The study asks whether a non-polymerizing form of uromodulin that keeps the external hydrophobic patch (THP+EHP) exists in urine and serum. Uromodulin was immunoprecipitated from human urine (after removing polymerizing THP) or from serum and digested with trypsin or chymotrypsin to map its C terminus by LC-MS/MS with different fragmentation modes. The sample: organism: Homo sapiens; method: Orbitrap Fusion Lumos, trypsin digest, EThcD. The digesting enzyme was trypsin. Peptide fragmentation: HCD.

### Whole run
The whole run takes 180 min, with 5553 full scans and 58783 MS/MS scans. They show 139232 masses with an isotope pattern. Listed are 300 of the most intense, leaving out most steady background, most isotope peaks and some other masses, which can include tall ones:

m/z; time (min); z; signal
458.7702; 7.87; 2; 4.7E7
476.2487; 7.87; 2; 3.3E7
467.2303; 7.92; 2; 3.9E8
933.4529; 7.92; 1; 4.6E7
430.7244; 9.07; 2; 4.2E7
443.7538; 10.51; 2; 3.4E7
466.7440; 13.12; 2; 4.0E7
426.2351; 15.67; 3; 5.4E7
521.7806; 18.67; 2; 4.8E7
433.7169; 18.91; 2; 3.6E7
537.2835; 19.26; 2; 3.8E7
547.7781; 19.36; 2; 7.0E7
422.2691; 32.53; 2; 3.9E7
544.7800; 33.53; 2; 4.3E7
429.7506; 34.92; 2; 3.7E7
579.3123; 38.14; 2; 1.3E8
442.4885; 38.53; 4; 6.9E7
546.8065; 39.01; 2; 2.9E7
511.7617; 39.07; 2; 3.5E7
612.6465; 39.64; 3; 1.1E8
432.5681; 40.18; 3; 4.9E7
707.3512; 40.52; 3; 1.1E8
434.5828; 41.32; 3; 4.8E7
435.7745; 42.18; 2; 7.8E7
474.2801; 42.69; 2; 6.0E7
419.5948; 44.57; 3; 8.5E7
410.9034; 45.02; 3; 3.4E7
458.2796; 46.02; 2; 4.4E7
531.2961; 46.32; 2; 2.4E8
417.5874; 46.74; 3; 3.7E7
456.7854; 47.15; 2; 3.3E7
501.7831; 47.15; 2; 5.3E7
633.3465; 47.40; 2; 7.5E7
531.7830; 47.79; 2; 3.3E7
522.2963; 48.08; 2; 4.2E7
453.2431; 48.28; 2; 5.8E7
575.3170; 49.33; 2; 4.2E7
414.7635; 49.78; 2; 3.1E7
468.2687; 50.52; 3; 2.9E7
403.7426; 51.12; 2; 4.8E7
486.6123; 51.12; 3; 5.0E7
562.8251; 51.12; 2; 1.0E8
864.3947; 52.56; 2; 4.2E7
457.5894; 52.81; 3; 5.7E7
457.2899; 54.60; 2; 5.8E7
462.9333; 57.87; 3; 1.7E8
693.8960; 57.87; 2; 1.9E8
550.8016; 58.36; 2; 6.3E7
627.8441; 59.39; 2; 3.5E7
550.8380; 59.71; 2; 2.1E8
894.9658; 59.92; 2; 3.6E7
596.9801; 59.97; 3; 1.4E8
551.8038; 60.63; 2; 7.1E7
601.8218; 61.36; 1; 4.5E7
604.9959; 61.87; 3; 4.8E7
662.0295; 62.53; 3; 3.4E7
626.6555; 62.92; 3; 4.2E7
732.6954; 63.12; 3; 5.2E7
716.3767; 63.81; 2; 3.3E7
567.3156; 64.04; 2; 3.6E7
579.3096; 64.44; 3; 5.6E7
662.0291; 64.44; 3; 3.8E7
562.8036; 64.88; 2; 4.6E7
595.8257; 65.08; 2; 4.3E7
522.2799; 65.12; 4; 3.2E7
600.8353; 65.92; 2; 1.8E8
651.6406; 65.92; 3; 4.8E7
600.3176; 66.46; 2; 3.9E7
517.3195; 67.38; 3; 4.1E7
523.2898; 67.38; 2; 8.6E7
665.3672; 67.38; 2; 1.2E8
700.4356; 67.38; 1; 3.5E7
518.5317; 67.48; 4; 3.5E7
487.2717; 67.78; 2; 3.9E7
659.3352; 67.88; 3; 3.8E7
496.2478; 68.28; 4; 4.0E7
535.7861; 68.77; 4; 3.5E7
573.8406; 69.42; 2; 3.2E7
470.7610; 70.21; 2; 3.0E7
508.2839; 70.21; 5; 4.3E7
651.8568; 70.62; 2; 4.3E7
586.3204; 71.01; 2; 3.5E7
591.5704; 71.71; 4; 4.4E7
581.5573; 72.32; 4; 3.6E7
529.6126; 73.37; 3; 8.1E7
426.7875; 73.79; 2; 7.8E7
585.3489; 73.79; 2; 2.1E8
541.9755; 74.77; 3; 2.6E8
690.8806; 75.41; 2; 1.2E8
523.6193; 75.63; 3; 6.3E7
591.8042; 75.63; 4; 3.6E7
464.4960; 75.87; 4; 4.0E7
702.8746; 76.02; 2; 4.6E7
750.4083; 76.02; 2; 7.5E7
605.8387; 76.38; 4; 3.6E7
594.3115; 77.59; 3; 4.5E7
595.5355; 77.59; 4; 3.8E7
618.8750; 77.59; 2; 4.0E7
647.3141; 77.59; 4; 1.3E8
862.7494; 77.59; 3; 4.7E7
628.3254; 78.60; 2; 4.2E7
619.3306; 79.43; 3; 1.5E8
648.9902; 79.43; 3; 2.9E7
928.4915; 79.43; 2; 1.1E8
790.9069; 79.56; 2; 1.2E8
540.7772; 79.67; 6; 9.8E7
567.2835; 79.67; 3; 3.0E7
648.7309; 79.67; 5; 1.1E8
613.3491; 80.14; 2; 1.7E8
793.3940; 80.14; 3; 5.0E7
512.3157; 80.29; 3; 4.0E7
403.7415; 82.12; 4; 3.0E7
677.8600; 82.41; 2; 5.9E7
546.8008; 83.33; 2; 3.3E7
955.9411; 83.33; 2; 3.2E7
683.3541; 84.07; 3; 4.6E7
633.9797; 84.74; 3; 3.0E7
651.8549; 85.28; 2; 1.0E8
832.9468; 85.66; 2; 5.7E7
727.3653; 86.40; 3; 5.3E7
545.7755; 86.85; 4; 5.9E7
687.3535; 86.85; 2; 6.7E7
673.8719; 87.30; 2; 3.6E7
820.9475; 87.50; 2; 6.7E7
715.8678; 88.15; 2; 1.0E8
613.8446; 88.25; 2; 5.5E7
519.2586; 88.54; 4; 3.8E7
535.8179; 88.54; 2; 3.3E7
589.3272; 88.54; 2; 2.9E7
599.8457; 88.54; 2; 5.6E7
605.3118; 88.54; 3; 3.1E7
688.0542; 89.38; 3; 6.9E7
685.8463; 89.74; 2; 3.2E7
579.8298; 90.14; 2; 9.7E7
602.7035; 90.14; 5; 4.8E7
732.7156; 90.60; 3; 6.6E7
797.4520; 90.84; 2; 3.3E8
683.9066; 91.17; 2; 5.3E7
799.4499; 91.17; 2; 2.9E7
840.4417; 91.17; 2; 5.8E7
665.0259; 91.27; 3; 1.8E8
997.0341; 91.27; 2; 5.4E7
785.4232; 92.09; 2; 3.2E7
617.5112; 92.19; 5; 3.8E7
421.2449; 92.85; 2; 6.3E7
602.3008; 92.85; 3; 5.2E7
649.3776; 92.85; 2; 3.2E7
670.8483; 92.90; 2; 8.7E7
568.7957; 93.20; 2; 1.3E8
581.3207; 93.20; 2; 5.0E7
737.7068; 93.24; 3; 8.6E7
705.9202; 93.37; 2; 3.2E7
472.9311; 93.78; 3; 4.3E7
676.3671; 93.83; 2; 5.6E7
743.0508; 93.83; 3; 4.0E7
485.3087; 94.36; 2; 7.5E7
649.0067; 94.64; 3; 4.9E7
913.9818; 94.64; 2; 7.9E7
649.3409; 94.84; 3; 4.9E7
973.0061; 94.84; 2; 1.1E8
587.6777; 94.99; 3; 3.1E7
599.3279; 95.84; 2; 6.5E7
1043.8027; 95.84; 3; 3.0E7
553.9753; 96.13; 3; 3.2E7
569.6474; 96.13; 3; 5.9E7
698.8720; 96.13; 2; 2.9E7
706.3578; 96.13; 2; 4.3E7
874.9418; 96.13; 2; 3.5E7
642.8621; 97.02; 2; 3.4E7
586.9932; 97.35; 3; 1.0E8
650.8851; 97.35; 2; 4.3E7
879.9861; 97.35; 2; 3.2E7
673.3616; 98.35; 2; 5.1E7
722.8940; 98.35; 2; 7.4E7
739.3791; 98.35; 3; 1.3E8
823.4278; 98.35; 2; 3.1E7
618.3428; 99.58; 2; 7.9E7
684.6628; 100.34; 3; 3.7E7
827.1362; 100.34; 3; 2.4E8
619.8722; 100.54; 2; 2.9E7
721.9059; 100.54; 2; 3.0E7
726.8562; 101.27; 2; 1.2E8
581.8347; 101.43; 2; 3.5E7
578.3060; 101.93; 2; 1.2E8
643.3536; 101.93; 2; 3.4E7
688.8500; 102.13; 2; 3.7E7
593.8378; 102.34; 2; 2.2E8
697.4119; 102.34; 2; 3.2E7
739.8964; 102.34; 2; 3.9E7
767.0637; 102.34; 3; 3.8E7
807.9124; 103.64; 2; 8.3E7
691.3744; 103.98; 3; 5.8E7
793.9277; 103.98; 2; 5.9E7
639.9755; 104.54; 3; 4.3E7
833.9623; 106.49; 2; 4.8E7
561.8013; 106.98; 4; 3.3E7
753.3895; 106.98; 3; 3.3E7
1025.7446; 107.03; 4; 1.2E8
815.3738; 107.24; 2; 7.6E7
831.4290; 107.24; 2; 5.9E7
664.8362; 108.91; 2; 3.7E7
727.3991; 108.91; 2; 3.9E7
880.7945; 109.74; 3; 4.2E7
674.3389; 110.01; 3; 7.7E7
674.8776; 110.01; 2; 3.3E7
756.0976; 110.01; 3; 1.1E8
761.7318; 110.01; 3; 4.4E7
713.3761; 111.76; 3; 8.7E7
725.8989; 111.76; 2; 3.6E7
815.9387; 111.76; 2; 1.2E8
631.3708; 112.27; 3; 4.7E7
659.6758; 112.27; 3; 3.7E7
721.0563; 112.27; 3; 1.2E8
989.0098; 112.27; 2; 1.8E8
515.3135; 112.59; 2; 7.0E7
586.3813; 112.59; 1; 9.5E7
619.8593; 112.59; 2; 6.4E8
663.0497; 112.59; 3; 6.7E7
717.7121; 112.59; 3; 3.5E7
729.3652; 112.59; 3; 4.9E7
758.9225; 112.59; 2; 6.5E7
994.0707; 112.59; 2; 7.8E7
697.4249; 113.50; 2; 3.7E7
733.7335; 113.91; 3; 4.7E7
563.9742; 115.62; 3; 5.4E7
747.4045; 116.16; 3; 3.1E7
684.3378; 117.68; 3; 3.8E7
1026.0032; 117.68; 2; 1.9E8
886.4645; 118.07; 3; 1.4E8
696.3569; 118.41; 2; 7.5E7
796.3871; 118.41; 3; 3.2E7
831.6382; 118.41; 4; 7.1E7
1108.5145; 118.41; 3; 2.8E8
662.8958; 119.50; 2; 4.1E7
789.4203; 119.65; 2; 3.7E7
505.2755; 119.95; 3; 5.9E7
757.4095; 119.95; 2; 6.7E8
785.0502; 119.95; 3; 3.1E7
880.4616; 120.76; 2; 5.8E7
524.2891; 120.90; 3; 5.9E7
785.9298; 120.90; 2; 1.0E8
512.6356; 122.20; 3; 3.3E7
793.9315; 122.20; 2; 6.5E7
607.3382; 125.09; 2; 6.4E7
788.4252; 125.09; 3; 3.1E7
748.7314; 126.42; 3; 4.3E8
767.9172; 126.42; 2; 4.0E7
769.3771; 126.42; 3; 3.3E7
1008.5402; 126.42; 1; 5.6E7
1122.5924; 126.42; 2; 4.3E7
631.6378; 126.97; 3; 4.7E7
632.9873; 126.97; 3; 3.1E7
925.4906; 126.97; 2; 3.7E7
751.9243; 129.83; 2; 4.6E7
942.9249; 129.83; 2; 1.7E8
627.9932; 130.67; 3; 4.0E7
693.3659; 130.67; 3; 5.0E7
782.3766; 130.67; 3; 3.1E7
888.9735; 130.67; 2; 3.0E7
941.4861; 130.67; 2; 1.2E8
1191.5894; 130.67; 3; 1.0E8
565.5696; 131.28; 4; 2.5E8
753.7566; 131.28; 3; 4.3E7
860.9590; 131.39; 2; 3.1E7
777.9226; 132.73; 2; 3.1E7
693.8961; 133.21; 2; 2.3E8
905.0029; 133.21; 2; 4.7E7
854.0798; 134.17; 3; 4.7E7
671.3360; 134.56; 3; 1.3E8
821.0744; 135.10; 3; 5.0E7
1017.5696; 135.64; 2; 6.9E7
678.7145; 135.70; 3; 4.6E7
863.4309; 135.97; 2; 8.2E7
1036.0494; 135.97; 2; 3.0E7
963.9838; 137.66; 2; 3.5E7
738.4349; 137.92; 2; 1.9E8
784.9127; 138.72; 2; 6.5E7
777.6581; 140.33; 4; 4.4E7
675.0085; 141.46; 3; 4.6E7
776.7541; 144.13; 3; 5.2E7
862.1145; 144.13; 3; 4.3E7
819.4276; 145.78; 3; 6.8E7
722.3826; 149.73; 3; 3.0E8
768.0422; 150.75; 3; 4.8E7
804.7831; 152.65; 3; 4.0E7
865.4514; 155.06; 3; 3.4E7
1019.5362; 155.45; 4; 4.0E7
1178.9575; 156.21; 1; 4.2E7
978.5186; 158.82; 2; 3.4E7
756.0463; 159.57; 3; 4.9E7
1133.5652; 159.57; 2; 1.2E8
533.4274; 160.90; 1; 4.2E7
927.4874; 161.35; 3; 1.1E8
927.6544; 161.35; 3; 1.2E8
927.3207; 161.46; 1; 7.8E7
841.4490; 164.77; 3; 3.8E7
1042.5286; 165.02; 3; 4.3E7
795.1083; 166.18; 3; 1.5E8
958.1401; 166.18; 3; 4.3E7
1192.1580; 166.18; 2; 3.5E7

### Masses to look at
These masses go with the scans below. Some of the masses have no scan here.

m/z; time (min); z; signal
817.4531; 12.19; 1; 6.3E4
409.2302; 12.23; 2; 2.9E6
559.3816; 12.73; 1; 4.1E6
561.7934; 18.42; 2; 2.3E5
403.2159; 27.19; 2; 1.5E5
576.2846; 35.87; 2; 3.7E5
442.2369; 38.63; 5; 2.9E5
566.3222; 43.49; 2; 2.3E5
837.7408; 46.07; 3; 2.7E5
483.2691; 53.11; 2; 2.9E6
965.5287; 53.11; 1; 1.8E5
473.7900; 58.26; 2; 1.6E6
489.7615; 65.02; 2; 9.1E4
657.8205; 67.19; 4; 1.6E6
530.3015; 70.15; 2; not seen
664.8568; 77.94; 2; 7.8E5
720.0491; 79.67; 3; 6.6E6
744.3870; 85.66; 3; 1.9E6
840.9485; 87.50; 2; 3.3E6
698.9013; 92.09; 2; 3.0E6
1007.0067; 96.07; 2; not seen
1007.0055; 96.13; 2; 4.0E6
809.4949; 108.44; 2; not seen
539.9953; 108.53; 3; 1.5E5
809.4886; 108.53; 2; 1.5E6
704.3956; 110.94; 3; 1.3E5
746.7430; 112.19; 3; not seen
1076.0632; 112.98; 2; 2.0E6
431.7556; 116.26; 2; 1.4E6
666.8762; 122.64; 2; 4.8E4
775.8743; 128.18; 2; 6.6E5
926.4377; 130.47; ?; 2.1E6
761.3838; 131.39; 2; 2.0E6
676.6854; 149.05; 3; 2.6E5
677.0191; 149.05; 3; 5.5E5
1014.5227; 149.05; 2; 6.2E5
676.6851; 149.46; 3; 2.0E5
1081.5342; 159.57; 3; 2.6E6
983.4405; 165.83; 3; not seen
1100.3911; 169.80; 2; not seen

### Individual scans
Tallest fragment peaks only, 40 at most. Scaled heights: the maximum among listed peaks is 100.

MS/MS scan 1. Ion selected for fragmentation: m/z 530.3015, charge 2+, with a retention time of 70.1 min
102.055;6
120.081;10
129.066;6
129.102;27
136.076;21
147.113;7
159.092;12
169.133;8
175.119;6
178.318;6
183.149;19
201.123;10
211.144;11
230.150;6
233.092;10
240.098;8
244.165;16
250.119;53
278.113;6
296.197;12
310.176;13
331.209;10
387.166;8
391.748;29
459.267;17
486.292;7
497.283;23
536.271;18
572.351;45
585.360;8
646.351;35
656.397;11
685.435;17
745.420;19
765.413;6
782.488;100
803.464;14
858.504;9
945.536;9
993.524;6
Peak identities:
y1+ +R	175.119
y4+ +GNI	459.267
y5+ +L	572.351
y6+ +I	685.435
y7+ +P	782.488
y7++	391.748
b2+ +NY	278.113
a2+	250.119
PI-CO internal	183.149
PI internal	211.144
immonium Y	136.076
Sequence: NYPILGNIR
Conf.: secure
Other possibilities: none in contention

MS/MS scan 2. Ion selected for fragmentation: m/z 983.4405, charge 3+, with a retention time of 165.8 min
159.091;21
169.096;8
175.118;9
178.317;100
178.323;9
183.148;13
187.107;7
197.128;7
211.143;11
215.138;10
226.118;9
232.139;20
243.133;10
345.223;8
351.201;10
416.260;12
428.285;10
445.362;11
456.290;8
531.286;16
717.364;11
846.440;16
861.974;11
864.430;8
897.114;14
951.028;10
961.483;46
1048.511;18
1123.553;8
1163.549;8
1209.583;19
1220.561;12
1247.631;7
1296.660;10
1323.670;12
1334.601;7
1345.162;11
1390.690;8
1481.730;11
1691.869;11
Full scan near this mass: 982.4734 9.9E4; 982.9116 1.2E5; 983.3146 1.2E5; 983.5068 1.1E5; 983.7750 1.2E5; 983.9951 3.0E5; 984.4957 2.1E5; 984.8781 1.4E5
Peak identities: nothing assigned
Sequence: no confident match

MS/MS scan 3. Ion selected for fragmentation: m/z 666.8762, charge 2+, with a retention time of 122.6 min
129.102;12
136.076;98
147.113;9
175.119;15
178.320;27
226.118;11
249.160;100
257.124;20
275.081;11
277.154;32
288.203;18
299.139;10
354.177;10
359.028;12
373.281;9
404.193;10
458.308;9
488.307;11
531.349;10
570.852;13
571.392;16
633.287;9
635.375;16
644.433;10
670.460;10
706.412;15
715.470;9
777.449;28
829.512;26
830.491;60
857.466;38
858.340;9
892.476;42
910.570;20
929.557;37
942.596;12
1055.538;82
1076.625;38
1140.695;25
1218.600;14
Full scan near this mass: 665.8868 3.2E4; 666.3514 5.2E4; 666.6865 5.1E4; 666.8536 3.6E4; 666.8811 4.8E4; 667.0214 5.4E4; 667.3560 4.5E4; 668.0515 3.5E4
Peak identities:
y1+ +R	175.119
y4+ +ALV	458.308
y5+ +L	571.392
y6+ +V	670.460
y7+ +C[+57.0215]	830.491
y8+ +V	929.557
y9+ +F	1076.625
b3+ +GAQ	257.124
b4+ +F	404.193
Sequence: GAQFVC[+57.0215]VLALVR
Conf.: secure
Other possibilities: none in contention
Looks chimeric with: LYYDAAFDLIK [z=2] - y1+ 147.113, b2+ 277.154, y3+ 373.281, y4+ 488.307, y5+ 635.375, y6+ 706.412, y7+ 777.449, y8+ 892.476, y9+ 1055.538, y10+ 1218.600

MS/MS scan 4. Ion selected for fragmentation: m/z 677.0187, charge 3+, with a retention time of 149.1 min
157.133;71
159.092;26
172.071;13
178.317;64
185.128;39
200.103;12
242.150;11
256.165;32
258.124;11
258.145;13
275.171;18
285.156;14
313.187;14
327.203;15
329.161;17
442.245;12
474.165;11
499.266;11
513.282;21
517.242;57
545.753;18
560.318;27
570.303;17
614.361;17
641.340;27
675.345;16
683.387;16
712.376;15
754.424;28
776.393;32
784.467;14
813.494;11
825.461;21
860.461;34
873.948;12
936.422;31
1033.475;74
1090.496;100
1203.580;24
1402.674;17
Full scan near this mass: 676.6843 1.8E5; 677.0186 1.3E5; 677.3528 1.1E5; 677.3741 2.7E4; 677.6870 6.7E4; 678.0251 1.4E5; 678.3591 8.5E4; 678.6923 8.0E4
Peak identities:
y2+ +QK	275.171
y4+ +WV	560.318
y5+ +D	675.345
y6+ +T	776.393
y7+ +C[+57.0215]	936.422
y8+ +P	1033.475
y8++	517.242
y9+ +G	1090.496
y9++	545.753
y10+ +L	1203.580
y13+ +GAA	1402.674
b2+ +AI	185.128
b3+ +A	256.165
b4+ +A	327.203
b5+ +W	513.282
b7+ +LG	683.387
b8+ +A	754.424
b9+ +A	825.461
y2-NH3+	258.145
a2+	157.133
GAA internal	200.103
LGA internal	242.150
AW internal	258.124
LGAA internal	313.187
AAW internal	329.161
IAAW internal	442.245
PC[+57.0215]TD internal	474.165
immonium W	159.092
Sequence: AIAAWLGAALGPC[+57.0215]TDWVQK selected as M+1
Conf.: secure
Other possibilities: none in contention

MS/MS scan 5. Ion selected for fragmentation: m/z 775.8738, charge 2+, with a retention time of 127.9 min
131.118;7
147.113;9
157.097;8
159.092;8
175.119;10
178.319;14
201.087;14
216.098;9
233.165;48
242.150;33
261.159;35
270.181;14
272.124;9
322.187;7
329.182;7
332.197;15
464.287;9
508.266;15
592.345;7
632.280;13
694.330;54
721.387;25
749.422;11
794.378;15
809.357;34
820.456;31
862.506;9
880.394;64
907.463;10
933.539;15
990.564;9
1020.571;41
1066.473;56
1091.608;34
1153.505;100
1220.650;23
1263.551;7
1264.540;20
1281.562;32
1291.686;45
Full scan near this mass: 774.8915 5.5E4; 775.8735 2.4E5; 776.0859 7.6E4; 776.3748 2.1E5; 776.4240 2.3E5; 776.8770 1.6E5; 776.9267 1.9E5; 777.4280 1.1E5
Peak identities:
y1+ +R	175.119
y2+ +F	322.187
y3+ +W	508.266
y5+ +GE	694.330
y6+ +D	809.357
y7+ +A	880.394
y8+ +W	1066.473
y9+ +S	1153.505
y10+ +Q	1281.562
b2+ +GV	157.097
b3+ +I	270.181
y10-H2O+	1263.551
y10-NH3+	1264.540
y10-H2O++	632.280
QS internal	216.098
IQ internal	242.150
IQS internal	329.182
immonium W	159.092
Sequence: GVIQSWADGEWFR
Conf.: uncertain
Other possibilities: GVLQSWADGEWFR [uncertain]
Looks chimeric with: FLAEASLVEQAFVK [z=2] - y1+ 147.113, b2+ 261.159, b3+ 332.197, y4+ 464.287, y5+ 592.345, y6+ 721.387, y7+ 820.456, y8+ 933.539, y9+ 1020.571, y10+ 1091.608, y11+ 1220.650, y12+ 1291.686

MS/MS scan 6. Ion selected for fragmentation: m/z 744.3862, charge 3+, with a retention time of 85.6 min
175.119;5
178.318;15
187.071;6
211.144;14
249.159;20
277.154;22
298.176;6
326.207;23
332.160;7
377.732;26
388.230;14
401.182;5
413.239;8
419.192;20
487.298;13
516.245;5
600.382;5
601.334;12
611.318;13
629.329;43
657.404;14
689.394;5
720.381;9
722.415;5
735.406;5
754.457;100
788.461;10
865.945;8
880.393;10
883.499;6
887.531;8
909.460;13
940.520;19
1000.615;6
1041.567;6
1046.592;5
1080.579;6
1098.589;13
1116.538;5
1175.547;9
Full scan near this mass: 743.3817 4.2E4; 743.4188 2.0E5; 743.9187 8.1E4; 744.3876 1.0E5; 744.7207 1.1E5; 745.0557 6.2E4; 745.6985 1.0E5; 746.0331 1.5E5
Peak identities:
y1+ +R	175.119
y4+ +AAA	388.230
y5+ +V	487.298
y6+ +L	600.382
y7+ +G	657.404
y8+ +P	754.457
y8++	377.732
y9+ +E	883.499
y10+ +G	940.520
y11+ +T	1041.567
y12+ +G	1098.589
b2+ +YL	277.154
y12-H2O+	1080.579
b11-NH3+	1116.538
a2+	249.159
GE internal	187.071
Sequence: YLLTNTGNANAGTGEPGLVAAAR
Conf.: secure
Other possibilities: none in contention

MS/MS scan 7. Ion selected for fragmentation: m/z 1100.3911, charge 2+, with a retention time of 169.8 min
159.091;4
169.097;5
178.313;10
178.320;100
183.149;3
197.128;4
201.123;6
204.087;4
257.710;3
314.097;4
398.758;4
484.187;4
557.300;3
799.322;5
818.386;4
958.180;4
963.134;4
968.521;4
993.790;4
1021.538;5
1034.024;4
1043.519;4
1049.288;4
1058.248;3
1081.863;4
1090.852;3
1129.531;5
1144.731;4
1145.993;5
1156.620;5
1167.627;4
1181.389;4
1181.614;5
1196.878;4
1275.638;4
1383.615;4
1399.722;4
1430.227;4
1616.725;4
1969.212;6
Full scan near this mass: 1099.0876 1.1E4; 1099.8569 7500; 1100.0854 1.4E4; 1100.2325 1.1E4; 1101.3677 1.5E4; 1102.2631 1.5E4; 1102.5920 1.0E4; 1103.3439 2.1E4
Peak identities: nothing assigned
Sequence: no peptide assigned

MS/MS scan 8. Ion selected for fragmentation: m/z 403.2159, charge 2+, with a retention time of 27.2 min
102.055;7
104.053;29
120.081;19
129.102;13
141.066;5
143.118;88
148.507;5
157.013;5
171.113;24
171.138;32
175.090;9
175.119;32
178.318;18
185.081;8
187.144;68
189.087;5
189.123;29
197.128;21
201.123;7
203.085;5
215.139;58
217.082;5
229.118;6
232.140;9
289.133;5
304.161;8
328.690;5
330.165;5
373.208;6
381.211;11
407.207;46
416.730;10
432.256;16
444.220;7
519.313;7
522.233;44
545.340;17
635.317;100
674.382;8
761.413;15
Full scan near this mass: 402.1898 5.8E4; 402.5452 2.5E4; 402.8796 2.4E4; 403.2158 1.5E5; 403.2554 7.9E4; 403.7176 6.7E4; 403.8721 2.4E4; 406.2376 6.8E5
Peak identities:
y1+ +R	175.119
y3+ +TM	407.207
y4+ +D	522.233
y5+ +L	635.317
b2+ +AV	171.113
y2-NH3+	289.133
b4-H2O+	381.211
a2+	143.118
DT-CO internal	189.087
LD-CO internal	201.123
DT internal	217.082
LD internal	229.118
LDT internal	330.165
immonium M	104.053
Sequence: AVLDTMR
Conf.: favoured
Other possibilities: none in contention
Looks chimeric with: ELMASEIKER [z=3] - y2+ 304.161, y3+ 432.256, y4+ 545.340, y5+ 674.382, y6+ 761.413

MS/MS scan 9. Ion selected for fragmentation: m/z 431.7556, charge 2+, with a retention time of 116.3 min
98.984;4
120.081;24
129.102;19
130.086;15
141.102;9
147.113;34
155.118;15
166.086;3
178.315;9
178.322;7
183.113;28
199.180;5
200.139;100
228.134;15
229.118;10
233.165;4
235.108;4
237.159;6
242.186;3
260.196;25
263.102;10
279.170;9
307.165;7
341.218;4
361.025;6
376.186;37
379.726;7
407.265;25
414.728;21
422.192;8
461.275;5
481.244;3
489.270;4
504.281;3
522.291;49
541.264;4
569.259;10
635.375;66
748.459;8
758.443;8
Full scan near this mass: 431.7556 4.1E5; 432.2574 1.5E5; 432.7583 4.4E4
Peak identities:
y1+ +K	147.113
y2+ +L	260.196
y3+ +F	407.265
y4+ +D	522.291
y5+ +L	635.375
y6+ +L	748.459
b2+ +NL	228.134
b3+ +L	341.218
y1-H2O+	129.102
y1-NH3+	130.086
y2-H2O+	242.186
y4-H2O+	504.281
a2+	200.139
LD internal	229.118
DF-CO internal	235.108
DF internal	263.102
LDF internal	376.186
LLDF internal	489.270
immonium F	120.081
Sequence: NLLDFLK
Conf.: favoured
Other possibilities: NILDFLK [outside chance]

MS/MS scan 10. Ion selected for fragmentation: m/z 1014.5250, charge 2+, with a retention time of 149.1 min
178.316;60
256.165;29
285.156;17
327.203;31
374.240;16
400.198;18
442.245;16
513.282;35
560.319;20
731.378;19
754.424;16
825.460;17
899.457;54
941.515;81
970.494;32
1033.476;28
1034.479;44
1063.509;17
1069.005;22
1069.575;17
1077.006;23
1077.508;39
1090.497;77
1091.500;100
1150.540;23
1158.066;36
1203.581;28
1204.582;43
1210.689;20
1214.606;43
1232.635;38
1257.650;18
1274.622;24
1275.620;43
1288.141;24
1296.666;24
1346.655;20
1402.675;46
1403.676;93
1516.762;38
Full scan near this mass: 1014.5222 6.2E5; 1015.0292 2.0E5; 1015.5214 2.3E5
Peak identities:
y3+ +VQK	374.240
y4+ +W	560.319
y8+	1033.476
y9+ +G	1090.497
y10+ +L	1203.581
y11+ +A	1274.622
y13+ +GA	1402.675
b3+ +AIA	256.165
b4+ +A	327.203
b5+ +W	513.282
b8+ +LGA	754.424
b9+ +A	825.460
y18-NH3++	970.494
IAAW internal	442.245
y9+ iso1	1091.500
Sequence: AIAAWLGAALGPC[+57.0215]TDWVQK
Conf.: secure
Other possibilities: none in contention
Looks chimeric with: FAAHSAVVDMQHLNSLTEANPLVM[+15.9949]SFYQPLGQVSGQR [z=4] - y7+ 731.378, y9+ 941.515, y10+ 1069.575, y11+ 1232.635

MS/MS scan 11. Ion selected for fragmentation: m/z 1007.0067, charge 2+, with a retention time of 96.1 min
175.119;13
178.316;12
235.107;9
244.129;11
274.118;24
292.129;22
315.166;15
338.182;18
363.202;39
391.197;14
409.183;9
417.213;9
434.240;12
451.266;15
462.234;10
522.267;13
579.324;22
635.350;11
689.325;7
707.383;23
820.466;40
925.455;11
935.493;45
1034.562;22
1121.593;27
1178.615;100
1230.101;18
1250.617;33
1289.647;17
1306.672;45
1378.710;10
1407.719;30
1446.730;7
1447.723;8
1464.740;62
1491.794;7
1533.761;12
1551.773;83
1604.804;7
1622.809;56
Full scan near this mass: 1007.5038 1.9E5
Peak identities:
y1+ +R	175.119
y2+ +Y	338.182
y3+ +L	451.266
y4+ +Q	579.324
y5+ +Q	707.383
y6+ +L	820.466
y7+ +D	935.493
y8+ +V	1034.562
y9+ +S	1121.593
y10+ +G	1178.615
y11+ +Q	1306.672
y12+ +T	1407.719
y13+ +G	1464.740
y14+ +S	1551.773
y15+ +A	1622.809
b2+ +FS	235.107
b3+ +G	292.129
b4+ +V	391.197
b5+ +A	462.234
y3-NH3+	434.240
y11-NH3+	1289.647
y13-H2O+	1446.730
y13-NH3+	1447.723
y14-H2O+	1533.761
y15-H2O+	1604.804
b3-H2O+	274.118
b8-H2O+	689.325
a4+	363.202
SGV internal	244.129
SGVA internal	315.166
Sequence: FSGVASGTQGSVDLQQLYR
Conf.: secure
Other possibilities: none in contention

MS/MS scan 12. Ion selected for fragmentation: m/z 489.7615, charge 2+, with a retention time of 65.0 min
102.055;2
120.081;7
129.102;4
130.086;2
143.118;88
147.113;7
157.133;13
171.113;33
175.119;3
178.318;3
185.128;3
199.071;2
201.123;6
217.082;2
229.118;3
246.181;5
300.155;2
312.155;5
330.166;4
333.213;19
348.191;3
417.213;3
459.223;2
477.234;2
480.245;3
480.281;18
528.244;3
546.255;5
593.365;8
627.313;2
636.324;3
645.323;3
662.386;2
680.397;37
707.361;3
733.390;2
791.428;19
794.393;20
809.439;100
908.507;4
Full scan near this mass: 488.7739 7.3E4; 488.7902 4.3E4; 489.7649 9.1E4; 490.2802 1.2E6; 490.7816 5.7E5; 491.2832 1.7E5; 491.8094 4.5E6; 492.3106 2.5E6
Peak identities:
y1+ +R	175.119
y4+ +QFW	636.324
y5+ +A	707.361
y6+ +S	794.393
b2+ +AI	185.128
a2+	157.133
immonium F	120.081
Sequence: AISAQFWR
Conf.: probable
Other possibilities: none in contention
Looks chimeric with: AVESLFSVK [z=2] - y1+ 147.113, b2+ 171.113, y2+ 246.181, b3+ 300.155, y3+ 333.213, y4+ 480.281, y5+ 593.365, y6+ 680.397, y7+ 809.439, y8+ 908.507

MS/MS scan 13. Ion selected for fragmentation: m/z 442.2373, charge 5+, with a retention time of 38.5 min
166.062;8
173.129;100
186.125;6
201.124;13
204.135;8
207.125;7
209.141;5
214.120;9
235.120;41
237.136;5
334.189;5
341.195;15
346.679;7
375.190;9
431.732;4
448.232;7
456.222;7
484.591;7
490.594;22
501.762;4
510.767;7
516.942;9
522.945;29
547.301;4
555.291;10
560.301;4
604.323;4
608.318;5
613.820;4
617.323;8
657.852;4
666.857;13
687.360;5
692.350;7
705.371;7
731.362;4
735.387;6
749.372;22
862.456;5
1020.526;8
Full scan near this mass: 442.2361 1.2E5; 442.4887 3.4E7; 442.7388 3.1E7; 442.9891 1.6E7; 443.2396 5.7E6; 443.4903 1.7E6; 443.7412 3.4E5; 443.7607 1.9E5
Peak identities: nothing assigned
Sequence: unassigned

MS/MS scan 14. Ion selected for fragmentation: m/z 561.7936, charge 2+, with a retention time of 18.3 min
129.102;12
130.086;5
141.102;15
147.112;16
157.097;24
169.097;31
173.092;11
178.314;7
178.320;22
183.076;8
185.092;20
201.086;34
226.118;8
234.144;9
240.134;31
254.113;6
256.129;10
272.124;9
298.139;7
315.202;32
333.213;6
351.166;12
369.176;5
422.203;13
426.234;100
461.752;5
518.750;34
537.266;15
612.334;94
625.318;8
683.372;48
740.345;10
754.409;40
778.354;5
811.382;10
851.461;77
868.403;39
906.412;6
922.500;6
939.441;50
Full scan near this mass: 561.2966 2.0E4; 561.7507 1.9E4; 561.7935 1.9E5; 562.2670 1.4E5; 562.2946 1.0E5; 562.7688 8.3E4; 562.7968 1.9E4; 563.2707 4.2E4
Peak identities:
y1+ +K	147.112
y3+ +PA	315.202
y6+ +PAE	612.334
y7+ +A	683.372
y8+ +A	754.409
y9+ +P	851.461
y9++	426.234
y10+ +A	922.500
y10++	461.752
b2+ +EA	201.086
b3+ +A	272.124
b4+ +P	369.176
y1-H2O+	129.102
y1-NH3+	130.086
b2-H2O+	183.076
b3-H2O+	254.113
b4-H2O+	351.166
b5-H2O+	422.203
a2+	173.092
AP-CO internal	141.102
AP internal	169.097
AAP internal	240.134
PAE internal	298.139
PAAPAE internal	537.266
Sequence: EAAPAAPAEPAK
Conf.: secure
Other possibilities: none in contention

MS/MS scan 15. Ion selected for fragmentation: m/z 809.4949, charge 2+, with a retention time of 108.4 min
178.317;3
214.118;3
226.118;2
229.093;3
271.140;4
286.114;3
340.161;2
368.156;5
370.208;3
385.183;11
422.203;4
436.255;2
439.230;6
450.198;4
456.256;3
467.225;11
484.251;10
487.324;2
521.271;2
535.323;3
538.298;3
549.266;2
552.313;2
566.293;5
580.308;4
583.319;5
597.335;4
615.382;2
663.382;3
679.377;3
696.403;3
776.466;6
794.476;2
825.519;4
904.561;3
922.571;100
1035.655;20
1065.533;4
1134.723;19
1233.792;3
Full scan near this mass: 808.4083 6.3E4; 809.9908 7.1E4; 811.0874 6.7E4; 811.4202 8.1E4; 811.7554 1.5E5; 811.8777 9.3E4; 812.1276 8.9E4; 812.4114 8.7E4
Peak identities:
y5+	487.324
y6+ +Q	615.382
y8+ +PL	825.519
y9+ +P	922.571
y10+ +I	1035.655
y11+ +V	1134.723
y12+ +V	1233.792
b2+ +VN	214.118
b3+ +G	271.140
b4+ +N	385.183
b5+ +V	484.251
b6+ +V	583.319
b7+ +I	696.403
b4-NH3+	368.156
b5-NH3+	467.225
b6-NH3+	566.293
b7-NH3+	679.377
a5+	456.256
NGN internal	286.114
GNVV internal	370.208
PPLQ internal	436.255
PPLQV internal	535.323
Sequence: VNGNVVIPPLQVGALK
Conf.: probable
Other possibilities: none in contention

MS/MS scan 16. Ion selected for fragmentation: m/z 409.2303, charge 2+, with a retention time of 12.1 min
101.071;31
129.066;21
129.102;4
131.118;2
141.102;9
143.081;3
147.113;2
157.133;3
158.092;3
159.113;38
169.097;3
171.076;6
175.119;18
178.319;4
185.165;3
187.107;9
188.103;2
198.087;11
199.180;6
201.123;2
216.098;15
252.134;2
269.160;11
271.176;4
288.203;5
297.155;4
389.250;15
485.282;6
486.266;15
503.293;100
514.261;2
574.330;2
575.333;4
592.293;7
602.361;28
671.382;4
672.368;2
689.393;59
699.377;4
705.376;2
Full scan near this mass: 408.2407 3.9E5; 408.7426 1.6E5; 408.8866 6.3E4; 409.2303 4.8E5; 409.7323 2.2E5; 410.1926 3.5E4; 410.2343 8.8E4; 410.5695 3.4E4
Peak identities:
y1+ +R	175.119
y2+ +L	288.203
y3+ +T	389.250
y4+ +N	503.293
y5+ +V	602.361
y6+ +S	689.393
b2+ +GA	129.066
b3+ +S	216.098
y1-NH3+	158.092
y2-NH3+	271.176
y4-H2O+	485.282
y4-NH3+	486.266
y6-H2O+	671.382
y6-NH3+	672.368
b3-H2O+	198.087
b4-H2O+	297.155
a2+	101.071
a3+	188.103
SV-CO internal	159.113
SV-H2O internal	169.097
SV internal	187.107
Sequence: GASVNTLR
Conf.: probable
Other possibilities: none in contention

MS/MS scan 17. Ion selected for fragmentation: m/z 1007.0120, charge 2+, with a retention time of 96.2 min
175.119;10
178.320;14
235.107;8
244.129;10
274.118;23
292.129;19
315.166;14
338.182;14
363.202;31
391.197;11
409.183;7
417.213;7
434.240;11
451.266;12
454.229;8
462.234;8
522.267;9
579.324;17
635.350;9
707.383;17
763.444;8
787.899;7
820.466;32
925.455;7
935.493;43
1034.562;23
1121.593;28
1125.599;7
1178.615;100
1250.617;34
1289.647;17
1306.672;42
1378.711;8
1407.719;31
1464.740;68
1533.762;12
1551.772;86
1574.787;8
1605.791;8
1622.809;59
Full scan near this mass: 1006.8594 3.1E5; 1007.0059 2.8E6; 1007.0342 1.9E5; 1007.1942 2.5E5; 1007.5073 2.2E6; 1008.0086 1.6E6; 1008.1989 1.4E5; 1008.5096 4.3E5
The same precursor as scan 11 and at about the same time. Recurring here: that scan's y8+, y9+, y10+, y11+, y12+, y13+, y14+ and y15+.
Peak identities:
y1+ +R	175.119
y2+ +Y	338.182
y3+ +L	451.266
y4+ +Q	579.324
y5+ +Q	707.383
y6+ +L	820.466
y7+ +D	935.493
y8+ +V	1034.562
y9+ +S	1121.593
y10+ +G	1178.615
y11+ +Q	1306.672
y12+ +T	1407.719
y13+ +G	1464.740
y14+ +S	1551.772
y15+ +A	1622.809
b2+ +FS	235.107
b3+ +G	292.129
b4+ +V	391.197
b5+ +A	462.234
y3-NH3+	434.240
y11-NH3+	1289.647
y14-H2O+	1533.762
y15-NH3+	1605.791
b3-H2O+	274.118
a4+	363.202
SGV internal	244.129
SGVA internal	315.166
Sequence: FSGVASGTQGSVDLQQLYR
Conf.: probable
Other possibilities: none in contention

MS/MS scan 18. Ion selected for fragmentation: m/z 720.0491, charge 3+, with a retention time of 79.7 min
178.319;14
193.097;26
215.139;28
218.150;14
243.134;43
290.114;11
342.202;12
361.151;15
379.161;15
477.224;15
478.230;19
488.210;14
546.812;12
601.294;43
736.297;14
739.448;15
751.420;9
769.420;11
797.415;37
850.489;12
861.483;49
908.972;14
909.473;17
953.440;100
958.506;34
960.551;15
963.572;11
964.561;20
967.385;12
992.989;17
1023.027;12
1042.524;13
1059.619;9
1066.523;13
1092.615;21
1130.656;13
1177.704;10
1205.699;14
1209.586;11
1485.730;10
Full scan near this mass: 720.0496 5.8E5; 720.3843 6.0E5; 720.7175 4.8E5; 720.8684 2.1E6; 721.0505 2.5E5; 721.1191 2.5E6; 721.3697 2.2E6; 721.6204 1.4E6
Peak identities:
y2+ +AK	218.150
y8+	953.440
y8++	477.224
y9+ +L	1066.523
y15++	908.972
y16++ +V	958.506
y17++ +E	1023.027
b2+ +IE	243.134
b3+ +V	342.202
b6+ +IRQ	739.448
b8+ +PQ	964.561
b9+ +Q	1092.615
b9++	546.812
b10+ +L	1205.699
a2+	215.139
a10+	1177.704
PC[+57.0215]SYID internal	736.297
y15++ iso1	909.473
Sequence: IEVIRQPQQLPC[+57.0215]SYIDAK
Conf.: probable
Other possibilities: none in contention
Looks chimeric with: RTDDLPVVGSQNLYLTGHDEVHSLSK [z=4] - b4+ 488.210, b5+ 601.294, b7+ 797.415, y11+ 1209.586, y13+ 1485.730

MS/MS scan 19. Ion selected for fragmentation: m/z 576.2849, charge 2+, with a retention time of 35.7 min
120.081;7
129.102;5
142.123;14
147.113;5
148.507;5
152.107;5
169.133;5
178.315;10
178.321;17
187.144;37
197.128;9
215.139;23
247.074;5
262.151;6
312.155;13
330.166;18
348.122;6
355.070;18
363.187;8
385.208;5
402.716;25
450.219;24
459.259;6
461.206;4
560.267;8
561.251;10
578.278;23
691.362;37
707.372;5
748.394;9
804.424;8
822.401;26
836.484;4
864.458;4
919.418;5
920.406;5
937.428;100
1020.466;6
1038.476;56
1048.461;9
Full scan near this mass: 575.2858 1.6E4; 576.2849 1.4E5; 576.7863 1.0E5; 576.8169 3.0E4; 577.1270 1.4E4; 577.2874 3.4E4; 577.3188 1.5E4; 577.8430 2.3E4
Peak identities:
y1+ +K	147.113
y3+ +SE	363.187
y4+ +S	450.219
y5+ +Q	578.278
y6+ +L	691.362
y7+ +M	822.401
y8+ +D	937.428
y9+ +T	1038.476
b2+ +LT	215.139
b3+ +D	330.166
b4+ +M	461.206
y1-H2O+	129.102
y5-H2O+	560.267
y5-NH3+	561.251
y8-H2O+	919.418
y8-NH3+	920.406
y9-H2O+	1020.466
b2-H2O+	197.128
b3-H2O+	312.155
a2+	187.144
DM internal	247.074
TDM internal	348.122
Sequence: LTDMLQSSEK
Conf.: secure
Other possibilities: none in contention

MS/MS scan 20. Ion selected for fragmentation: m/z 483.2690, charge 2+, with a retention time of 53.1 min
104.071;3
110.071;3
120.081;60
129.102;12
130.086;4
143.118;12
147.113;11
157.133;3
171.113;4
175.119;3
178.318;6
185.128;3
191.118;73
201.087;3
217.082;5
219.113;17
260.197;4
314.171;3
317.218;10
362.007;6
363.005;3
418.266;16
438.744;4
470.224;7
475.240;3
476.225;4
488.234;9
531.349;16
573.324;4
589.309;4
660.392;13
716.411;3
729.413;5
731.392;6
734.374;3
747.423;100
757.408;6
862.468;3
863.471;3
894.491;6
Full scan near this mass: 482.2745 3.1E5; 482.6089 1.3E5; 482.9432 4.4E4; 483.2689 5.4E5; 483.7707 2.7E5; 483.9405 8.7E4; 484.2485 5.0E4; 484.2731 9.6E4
Peak identities:
y1+ +K	147.113
y2+ +I	260.197
y3+ +G	317.218
y4+ +T	418.266
y5+ +I	531.349
y6+ +E	660.392
y7+ +S	747.423
y8+ +F	894.491
b2+ +AF	219.113
y1-H2O+	129.102
y1-NH3+	130.086
y7-H2O+	729.413
y8-H2O++	438.744
a2+	191.118
GI-CO internal	143.118
GI internal	171.113
SE internal	217.082
immonium F	120.081
Sequence: AFSEITGIK
Conf.: secure
Other possibilities: none in contention

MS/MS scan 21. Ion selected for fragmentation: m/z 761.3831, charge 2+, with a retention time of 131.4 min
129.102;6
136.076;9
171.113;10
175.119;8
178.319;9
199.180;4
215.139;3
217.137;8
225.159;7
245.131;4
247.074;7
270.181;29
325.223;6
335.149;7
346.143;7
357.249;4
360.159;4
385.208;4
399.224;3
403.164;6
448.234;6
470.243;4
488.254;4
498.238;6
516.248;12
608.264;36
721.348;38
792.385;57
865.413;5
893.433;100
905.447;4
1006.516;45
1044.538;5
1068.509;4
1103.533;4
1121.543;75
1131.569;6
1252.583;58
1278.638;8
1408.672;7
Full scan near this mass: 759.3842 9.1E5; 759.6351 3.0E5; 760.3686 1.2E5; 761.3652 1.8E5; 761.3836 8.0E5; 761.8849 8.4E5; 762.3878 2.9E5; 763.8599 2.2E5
Peak identities:
y1+ +R	175.119
y2+ +C[+57.0215]	335.149
y3+ +L	448.234
y4+ +C[+57.0215]	608.264
y5+ +I	721.348
y6+ +A	792.385
y7+ +T	893.433
y8+ +L	1006.516
y9+ +D	1121.543
y10+ +M	1252.583
y12+ +GV	1408.672
b2+ +LG	171.113
b3+ +V	270.181
b5+ +MD	516.248
y9-H2O+	1103.533
b5-H2O+	498.238
a5+	488.254
LT internal	215.139
MD internal	247.074
VMD internal	346.143
MDL internal	360.159
GVMD internal	403.164
Sequence: LGVMDLTAIC[+57.0215]LC[+57.0215]R
Conf.: secure
Other possibilities: none in contention

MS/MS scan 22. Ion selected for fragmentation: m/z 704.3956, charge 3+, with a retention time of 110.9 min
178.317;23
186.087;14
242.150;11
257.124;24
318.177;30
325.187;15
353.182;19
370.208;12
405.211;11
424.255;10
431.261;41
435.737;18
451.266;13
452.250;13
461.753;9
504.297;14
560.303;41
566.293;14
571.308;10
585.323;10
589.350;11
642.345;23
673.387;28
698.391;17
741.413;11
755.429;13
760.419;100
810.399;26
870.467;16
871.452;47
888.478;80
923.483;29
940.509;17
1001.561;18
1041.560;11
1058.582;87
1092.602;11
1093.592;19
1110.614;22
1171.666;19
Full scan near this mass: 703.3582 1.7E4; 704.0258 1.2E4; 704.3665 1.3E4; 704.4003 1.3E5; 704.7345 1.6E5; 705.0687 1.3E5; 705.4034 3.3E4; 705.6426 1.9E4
Peak identities:
y3+ +GNK	318.177
y4+ +L	431.261
y5+ +E	560.303
y6+ +I	673.387
y7+ +S	760.419
y8+ +Q	888.478
y9+ +I	1001.561
y10+ +G	1058.582
y11+ +L	1171.666
b2+ +QG	186.087
b3+ +A	257.124
b4+ +L	370.208
b9+	940.509
b11+ +LG	1110.614
y8-H2O+	870.467
y8-NH3+	871.452
y8-H2O++	435.737
y10-NH3+	1041.560
y14-H2O++	755.429
b4-NH3+	353.182
b5-H2O+	451.266
b5-NH3+	452.250
b6-H2O+	566.293
b8-NH3+	810.399
b8-H2O++	405.211
b9-NH3+	923.483
b9-H2O++	461.753
b11-H2O+	1092.602
b11-NH3+	1093.592
prec-H2O+++	698.391
IQ internal	242.150
Sequence: QGALVDKDLLGIQSIELGNK
Conf.: secure
Other possibilities: none in contention

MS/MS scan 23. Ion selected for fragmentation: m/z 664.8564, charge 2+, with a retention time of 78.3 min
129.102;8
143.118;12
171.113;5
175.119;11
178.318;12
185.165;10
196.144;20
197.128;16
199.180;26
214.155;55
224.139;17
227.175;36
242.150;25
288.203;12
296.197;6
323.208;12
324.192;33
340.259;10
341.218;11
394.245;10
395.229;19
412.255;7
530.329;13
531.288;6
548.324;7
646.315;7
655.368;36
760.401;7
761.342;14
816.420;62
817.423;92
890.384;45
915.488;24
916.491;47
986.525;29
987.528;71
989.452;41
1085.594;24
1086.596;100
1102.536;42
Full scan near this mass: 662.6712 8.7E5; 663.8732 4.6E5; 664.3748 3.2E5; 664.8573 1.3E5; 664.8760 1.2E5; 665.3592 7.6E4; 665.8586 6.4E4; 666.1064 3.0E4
Peak identities:
y1+ +R	175.119
y4+ +DLQ	531.288
y5+ +D	646.315
y6+ +D	761.342
y7+ +E	890.384
y8+ +V	989.452
y9+ +L	1102.536
b2+ +IL	227.175
b3+ +L	340.259
a2+	199.180
Sequence: ILLVEDDDLQR
Conf.: secure
Other possibilities: none in contention
Looks chimeric with: QIVAVGNDLELR [z=2] - b2+ 242.150, y2+ 288.203, b3+ 341.218, b4+ 412.255, y4+ 530.329, y7+ 816.420, y8+ 915.488, y9+ 986.525, y10+ 1085.594

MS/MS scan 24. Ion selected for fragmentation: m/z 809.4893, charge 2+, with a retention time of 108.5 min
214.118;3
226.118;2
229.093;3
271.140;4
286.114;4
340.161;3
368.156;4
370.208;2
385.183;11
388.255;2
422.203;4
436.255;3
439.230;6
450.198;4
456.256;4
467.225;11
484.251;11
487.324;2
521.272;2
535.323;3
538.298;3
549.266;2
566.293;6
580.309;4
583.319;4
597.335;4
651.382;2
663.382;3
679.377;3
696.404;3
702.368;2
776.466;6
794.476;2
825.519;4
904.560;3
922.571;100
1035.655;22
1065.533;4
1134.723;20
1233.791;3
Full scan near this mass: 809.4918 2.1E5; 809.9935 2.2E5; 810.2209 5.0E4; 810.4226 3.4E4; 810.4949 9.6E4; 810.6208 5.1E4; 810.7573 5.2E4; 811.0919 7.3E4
Same precursor as scan 15 and at about the same time. The peaks in common include that scan's b6+, b7+, y5+, y8+, y9+, y10+, y11+ and y12+.
Peak identities:
y4+	388.255
y5+ +V	487.324
y8+ +PLQ	825.519
y9+ +P	922.571
y10+ +I	1035.655
y11+ +V	1134.723
y12+ +V	1233.791
b2+ +VN	214.118
b3+ +G	271.140
b4+ +N	385.183
b5+ +V	484.251
b6+ +V	583.319
b7+ +I	696.404
b4-NH3+	368.156
b5-NH3+	467.225
b6-NH3+	566.293
b7-NH3+	679.377
a5+	456.256
NGN internal	286.114
GNVV internal	370.208
PPLQ internal	436.255
PPLQV internal	535.323
Sequence: VNGNVVIPPLQVGALK
Conf.: secure
Other possibilities: none in contention

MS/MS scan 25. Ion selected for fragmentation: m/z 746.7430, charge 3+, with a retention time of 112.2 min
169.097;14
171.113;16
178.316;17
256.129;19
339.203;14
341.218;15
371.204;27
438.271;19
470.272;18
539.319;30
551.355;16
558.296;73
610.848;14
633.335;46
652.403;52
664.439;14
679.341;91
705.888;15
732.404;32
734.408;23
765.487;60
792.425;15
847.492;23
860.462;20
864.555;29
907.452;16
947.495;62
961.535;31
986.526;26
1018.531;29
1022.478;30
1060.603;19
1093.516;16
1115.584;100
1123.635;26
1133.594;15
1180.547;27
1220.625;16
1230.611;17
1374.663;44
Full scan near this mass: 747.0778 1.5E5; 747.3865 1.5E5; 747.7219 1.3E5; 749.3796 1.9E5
Peak identities:
y3+ +SHK	371.204
y4+ +V	470.272
y5+ +Y	633.335
y6+ +V	732.404
y7+ +Q	860.462
y8+ +S	947.495
y9+ +A	1018.531
y10+ +P	1115.584
y10++	558.296
y11+ +D	1230.611
y13+ +GS	1374.663
b3+ +TPG	256.129
b6+ +LAV	539.319
b7+ +I	652.403
b8+ +L	765.487
b9+ +V	864.555
b12+ +GSD	1123.635
a2+	171.113
PA internal	169.097
PGLA internal	339.203
GLAV internal	341.218
PGLAV internal	438.271
PGLAVI internal	551.355
Sequence: TPGLAVILVGSDPASQVYVSHK
Conf.: secure
Other possibilities: none in contention

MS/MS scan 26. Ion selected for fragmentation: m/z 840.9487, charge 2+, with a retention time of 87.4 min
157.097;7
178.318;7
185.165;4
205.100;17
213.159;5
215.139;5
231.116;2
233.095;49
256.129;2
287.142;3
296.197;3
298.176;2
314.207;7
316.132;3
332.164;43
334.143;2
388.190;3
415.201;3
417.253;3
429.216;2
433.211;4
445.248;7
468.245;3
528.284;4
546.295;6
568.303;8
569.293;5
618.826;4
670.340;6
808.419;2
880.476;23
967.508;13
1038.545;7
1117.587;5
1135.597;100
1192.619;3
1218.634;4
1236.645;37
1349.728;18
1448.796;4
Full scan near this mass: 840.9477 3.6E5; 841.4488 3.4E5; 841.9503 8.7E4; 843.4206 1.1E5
Peak identities:
y4+	468.245
y5+ +T	569.293
y6+ +T	670.340
y8+ +PL	880.476
y9+ +S	967.508
y10+ +A	1038.545
y11+ +P	1135.597
y11++	568.303
y12+ +T	1236.645
y12++	618.826
y13+ +I	1349.728
y14+ +V	1448.796
b2+ +TM	233.095
b3+ +V	332.164
b4+ +I	445.248
b5+ +T	546.295
y11-H2O+	1117.587
y12-H2O+	1218.634
b5-H2O+	528.284
a2+	205.100
a4+	417.253
VI-CO internal	185.165
VI internal	213.159
IT internal	215.139
MV internal	231.116
PAS internal	256.129
VIT-H2O internal	296.197
SPL internal	298.176
VIT internal	314.207
Sequence: TMVITPASPLTTGTYK
Conf.: probable
Other possibilities: none in contention

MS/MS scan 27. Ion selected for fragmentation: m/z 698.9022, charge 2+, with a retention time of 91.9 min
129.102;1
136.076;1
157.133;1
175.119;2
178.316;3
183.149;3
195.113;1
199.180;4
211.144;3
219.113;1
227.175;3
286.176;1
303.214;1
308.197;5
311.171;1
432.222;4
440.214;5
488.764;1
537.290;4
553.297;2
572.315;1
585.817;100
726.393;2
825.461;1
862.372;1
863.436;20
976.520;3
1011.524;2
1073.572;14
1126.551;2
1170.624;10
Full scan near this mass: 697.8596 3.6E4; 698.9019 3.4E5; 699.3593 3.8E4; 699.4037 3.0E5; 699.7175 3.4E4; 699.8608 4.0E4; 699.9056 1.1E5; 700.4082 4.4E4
Peak identities:
y1+ +R	175.119
y7+	863.436
y7++	432.222
y8+ +L	976.520
y8++	488.764
y9+ +P	1073.572
y9++	537.290
y10+ +P	1170.624
y10++	585.817
b2+ +IL	227.175
a2+	199.180
LP-CO internal	183.149
PP internal	195.113
LP internal	211.144
LPP internal	308.197
Sequence: ILPPLPNTQFTR
Conf.: favoured
Other possibilities: LLPPLPNTQFTR [outside chance]

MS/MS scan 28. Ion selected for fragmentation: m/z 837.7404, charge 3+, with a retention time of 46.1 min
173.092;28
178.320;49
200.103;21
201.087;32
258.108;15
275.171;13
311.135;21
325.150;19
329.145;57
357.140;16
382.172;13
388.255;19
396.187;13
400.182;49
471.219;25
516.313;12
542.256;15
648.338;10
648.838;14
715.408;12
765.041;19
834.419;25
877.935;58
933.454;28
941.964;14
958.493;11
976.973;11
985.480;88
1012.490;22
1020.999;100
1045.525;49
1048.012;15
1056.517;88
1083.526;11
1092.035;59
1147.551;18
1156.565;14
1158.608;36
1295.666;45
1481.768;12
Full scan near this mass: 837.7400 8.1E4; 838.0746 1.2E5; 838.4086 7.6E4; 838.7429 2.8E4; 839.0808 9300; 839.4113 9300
Peak identities:
y2+ +QK	275.171
y3+ +L	388.255
y4+ +Q	516.313
y6+ +AQ	715.408
y8+ +NE	958.493
y9+ +S	1045.525
y10+ +L	1158.608
y11+ +H	1295.666
y11++	648.338
y13+ +SV	1481.768
y15++ +GE	834.419
y16++ +S	877.935
y17++ +Q	941.964
y18++ +S	985.480
y19++ +A	1020.999
y20++ +A	1056.517
y21++ +A	1092.035
b2+ +AE	201.087
b3+ +Q	329.145
b4+ +A	400.182
b5+ +A	471.219
b6+ +A	542.256
y17-NH3++	933.454
y18-NH3++	976.973
y19-NH3++	1012.490
y20-NH3++	1048.012
y21-NH3++	1083.526
y22-NH3++	1147.551
b3-H2O+	311.135
b4-H2O+	382.172
a2+	173.092
QA internal	200.103
EQ internal	258.108
y11++ iso1	648.838
Sequence: AEQAAASQSGESVHLSNEAQQLQK
Conf.: secure
Other possibilities: none in contention

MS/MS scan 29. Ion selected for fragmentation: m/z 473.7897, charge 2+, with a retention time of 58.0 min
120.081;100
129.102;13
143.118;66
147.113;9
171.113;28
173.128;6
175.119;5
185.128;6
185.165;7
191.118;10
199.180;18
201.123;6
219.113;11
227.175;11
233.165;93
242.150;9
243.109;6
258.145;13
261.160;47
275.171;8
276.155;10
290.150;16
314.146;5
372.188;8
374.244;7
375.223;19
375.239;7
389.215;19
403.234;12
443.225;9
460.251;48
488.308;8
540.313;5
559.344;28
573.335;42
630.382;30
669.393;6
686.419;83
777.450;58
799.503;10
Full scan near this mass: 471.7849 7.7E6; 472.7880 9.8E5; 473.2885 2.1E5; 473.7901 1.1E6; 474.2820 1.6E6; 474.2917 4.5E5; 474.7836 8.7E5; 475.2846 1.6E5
Peak identities:
y1+ +K	147.113
y2+ +Q	275.171
y3+ +N	389.215
y4+ +A	460.251
y5+ +I	573.335
y6+ +L	686.419
y7+ +L	799.503
b2+ +FL	261.160
b3+ +L	374.244
y1-H2O+	129.102
y2-NH3+	258.145
y3-NH3+	372.188
y4-NH3+	443.225
y6-NH3+	669.393
a2+	233.165
IA internal	185.128
LL-CO internal	199.180
LL internal	227.175
NQ internal	243.109
ANQ internal	314.146
immonium F	120.081
Sequence: FLLIANQK
Conf.: secure
Other possibilities: none in contention
Looks chimeric with: AVFAAIVEK [z=2] - b2+ 171.113, y2+ 276.155, y3+ 375.223, y4+ 488.308, y5+ 559.344, y6+ 630.382, y7+ 777.450

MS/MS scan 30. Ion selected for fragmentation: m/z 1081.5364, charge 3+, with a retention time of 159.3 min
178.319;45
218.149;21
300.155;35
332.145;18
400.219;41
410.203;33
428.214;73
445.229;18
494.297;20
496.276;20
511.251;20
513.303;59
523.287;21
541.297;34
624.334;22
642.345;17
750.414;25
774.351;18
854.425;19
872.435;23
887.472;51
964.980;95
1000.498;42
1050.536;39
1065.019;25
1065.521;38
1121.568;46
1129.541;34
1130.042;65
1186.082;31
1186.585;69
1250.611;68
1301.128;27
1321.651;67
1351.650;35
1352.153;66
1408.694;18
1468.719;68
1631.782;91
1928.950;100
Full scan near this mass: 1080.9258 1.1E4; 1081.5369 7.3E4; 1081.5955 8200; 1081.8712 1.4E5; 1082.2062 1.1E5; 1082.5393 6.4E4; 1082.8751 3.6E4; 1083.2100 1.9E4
Peak identities:
y2+ +AK	218.149
y4+ +YL	494.297
y6+ +QQ	750.414
y7+ +H	887.472
y8+ +Y	1050.536
y9+ +A	1121.568
y10+ +E	1250.611
y11+ +A	1321.651
y12+ +F	1468.719
y13+ +Y	1631.782
y16+ +PTV	1928.950
y16++	964.980
y17++ +A	1000.498
y18++ +E	1065.019
y19++ +E	1129.541
y20++ +I	1186.082
y22++ +TE	1301.128
y23++ +T	1351.650
b5+	428.214
b6+ +I	541.297
b7+ +T	642.345
b9+ +TE	872.435
b5-H2O+	410.203
b6-H2O+	523.287
b7-H2O+	624.334
b9-H2O+	854.425
a5+	400.219
a6+	513.303
LGE internal	300.155
TTE internal	332.145
EITT internal	445.229
TVYF internal	511.251
y18++ iso1	1065.521
y19++ iso1	1130.042
y20++ iso1	1186.585
y23++ iso1	1352.153
Sequence: AGLGEITTEIEEAPTVYFAEAYHQQYLAK
Conf.: secure
Other possibilities: none in contention

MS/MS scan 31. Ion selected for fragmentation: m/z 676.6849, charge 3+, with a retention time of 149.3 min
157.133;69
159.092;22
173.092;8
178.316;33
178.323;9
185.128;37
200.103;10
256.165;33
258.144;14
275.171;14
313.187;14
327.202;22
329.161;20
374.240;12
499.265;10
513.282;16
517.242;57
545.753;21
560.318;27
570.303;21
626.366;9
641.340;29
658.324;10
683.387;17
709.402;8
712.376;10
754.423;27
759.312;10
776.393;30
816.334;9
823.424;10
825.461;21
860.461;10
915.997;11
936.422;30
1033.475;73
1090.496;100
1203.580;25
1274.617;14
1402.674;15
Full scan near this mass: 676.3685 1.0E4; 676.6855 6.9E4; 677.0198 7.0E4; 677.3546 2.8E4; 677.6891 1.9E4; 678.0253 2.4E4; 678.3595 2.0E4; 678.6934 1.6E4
The same neutral mass as scan 10, in a different charge state and at about the same time. Shared peaks include scan 10's b9+, y3+, y4+, y8+, y9+, y10+, y11+ and y13+.
Peak identities:
y2+ +QK	275.171
y3+ +V	374.240
y4+ +W	560.318
y6+ +TD	776.393
y7+ +C[+57.0215]	936.422
y8+ +P	1033.475
y8++	517.242
y9+ +G	1090.496
y9++	545.753
y10+ +L	1203.580
y11+ +A	1274.617
y13+ +GA	1402.674
b2+ +AI	185.128
b3+ +A	256.165
b4+ +A	327.202
b5+ +W	513.282
b6+ +L	626.366
b7+ +G	683.387
b8+ +A	754.423
b9+ +A	825.461
y2-NH3+	258.144
y5-NH3+	658.324
a2+	157.133
GAA internal	200.103
LGAA internal	313.187
AAW internal	329.161
PC[+57.0215]TDWV internal	759.312
immonium W	159.092
Sequence: AIAAWLGAALGPC[+57.0215]TDWVQK
Conf.: secure
Other possibilities: none in contention

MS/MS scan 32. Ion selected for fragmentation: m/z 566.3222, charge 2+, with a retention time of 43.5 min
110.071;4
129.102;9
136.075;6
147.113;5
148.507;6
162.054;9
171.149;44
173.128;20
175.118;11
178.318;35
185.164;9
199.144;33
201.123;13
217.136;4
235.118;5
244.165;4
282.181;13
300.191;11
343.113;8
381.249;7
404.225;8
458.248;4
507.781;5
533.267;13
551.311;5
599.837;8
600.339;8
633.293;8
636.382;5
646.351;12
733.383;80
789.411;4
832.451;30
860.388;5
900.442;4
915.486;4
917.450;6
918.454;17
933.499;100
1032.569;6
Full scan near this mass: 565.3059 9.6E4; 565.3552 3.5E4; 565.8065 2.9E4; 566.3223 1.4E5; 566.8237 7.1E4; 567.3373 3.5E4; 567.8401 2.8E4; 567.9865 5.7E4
Peak identities:
y1+ +R	175.118
y3+ +TQ	404.225
y4+ +E	533.267
y5+ +L	646.351
y6+ +S	733.383
y7+ +V	832.451
y8+ +T	933.499
y9+ +V	1032.569
b2+ +VV	199.144
b3+ +T	300.191
y8-H2O+	915.486
y8-H2O++	458.248
y9-H2O++	507.781
b3-H2O+	282.181
b4-H2O+	381.249
a2+	171.149
VT-CO internal	173.128
VT internal	201.123
Sequence: VVTVSLETQR
Conf.: secure
Other possibilities: none in contention

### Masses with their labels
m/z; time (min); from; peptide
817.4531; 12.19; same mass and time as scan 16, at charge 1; GASVNTLR
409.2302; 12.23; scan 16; GASVNTLR
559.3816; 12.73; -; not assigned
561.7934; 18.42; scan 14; EAAPAAPAEPAK
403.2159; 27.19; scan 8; AVLDTMR (uncertain)
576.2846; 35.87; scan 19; LTDMLQSSEK
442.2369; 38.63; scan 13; not assigned
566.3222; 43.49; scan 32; VVTVSLETQR
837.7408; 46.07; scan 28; AEQAAASQSGESVHLSNEAQQLQK
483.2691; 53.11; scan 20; AFSEITGIK
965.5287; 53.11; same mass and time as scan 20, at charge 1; AFSEITGIK
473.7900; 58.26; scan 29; FLLIANQK
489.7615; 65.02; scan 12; AISAQFWR
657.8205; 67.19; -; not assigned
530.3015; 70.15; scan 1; NYPILGNIR
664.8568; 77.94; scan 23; ILLVEDDDLQR
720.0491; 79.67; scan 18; IEVIRQPQQLPC[+57.0215]SYIDAK
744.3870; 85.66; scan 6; YLLTNTGNANAGTGEPGLVAAAR
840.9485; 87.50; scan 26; TMVITPASPLTTGTYK
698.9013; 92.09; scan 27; ILPPLPNTQFTR (I or L uncertain)
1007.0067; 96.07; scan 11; FSGVASGTQGSVDLQQLYR
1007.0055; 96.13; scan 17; FSGVASGTQGSVDLQQLYR
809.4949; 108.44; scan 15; VNGNVVIPPLQVGALK
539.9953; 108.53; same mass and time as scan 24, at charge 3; VNGNVVIPPLQVGALK
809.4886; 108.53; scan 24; VNGNVVIPPLQVGALK
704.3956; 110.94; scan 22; QGALVDKDLLGIQSIELGNK
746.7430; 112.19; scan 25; TPGLAVILVGSDPASQVYVSHK
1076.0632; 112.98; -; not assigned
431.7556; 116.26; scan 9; NLLDFLK (I or L uncertain)
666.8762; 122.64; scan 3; GAQFVC[+57.0215]VLALVR
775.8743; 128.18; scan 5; GVIQSWADGEWFR (I or L uncertain)
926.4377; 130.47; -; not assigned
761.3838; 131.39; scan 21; LGVMDLTAIC[+57.0215]LC[+57.0215]R
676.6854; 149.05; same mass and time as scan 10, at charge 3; AIAAWLGAALGPC[+57.0215]TDWVQK
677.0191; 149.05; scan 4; AIAAWLGAALGPC[+57.0215]TDWVQK selected as M+1
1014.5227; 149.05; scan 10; AIAAWLGAALGPC[+57.0215]TDWVQK
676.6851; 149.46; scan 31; AIAAWLGAALGPC[+57.0215]TDWVQK
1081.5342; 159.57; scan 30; AGLGEITTEIEEAPTVYFAEAYHQQYLAK
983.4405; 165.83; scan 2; not assigned
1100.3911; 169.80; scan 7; not assigned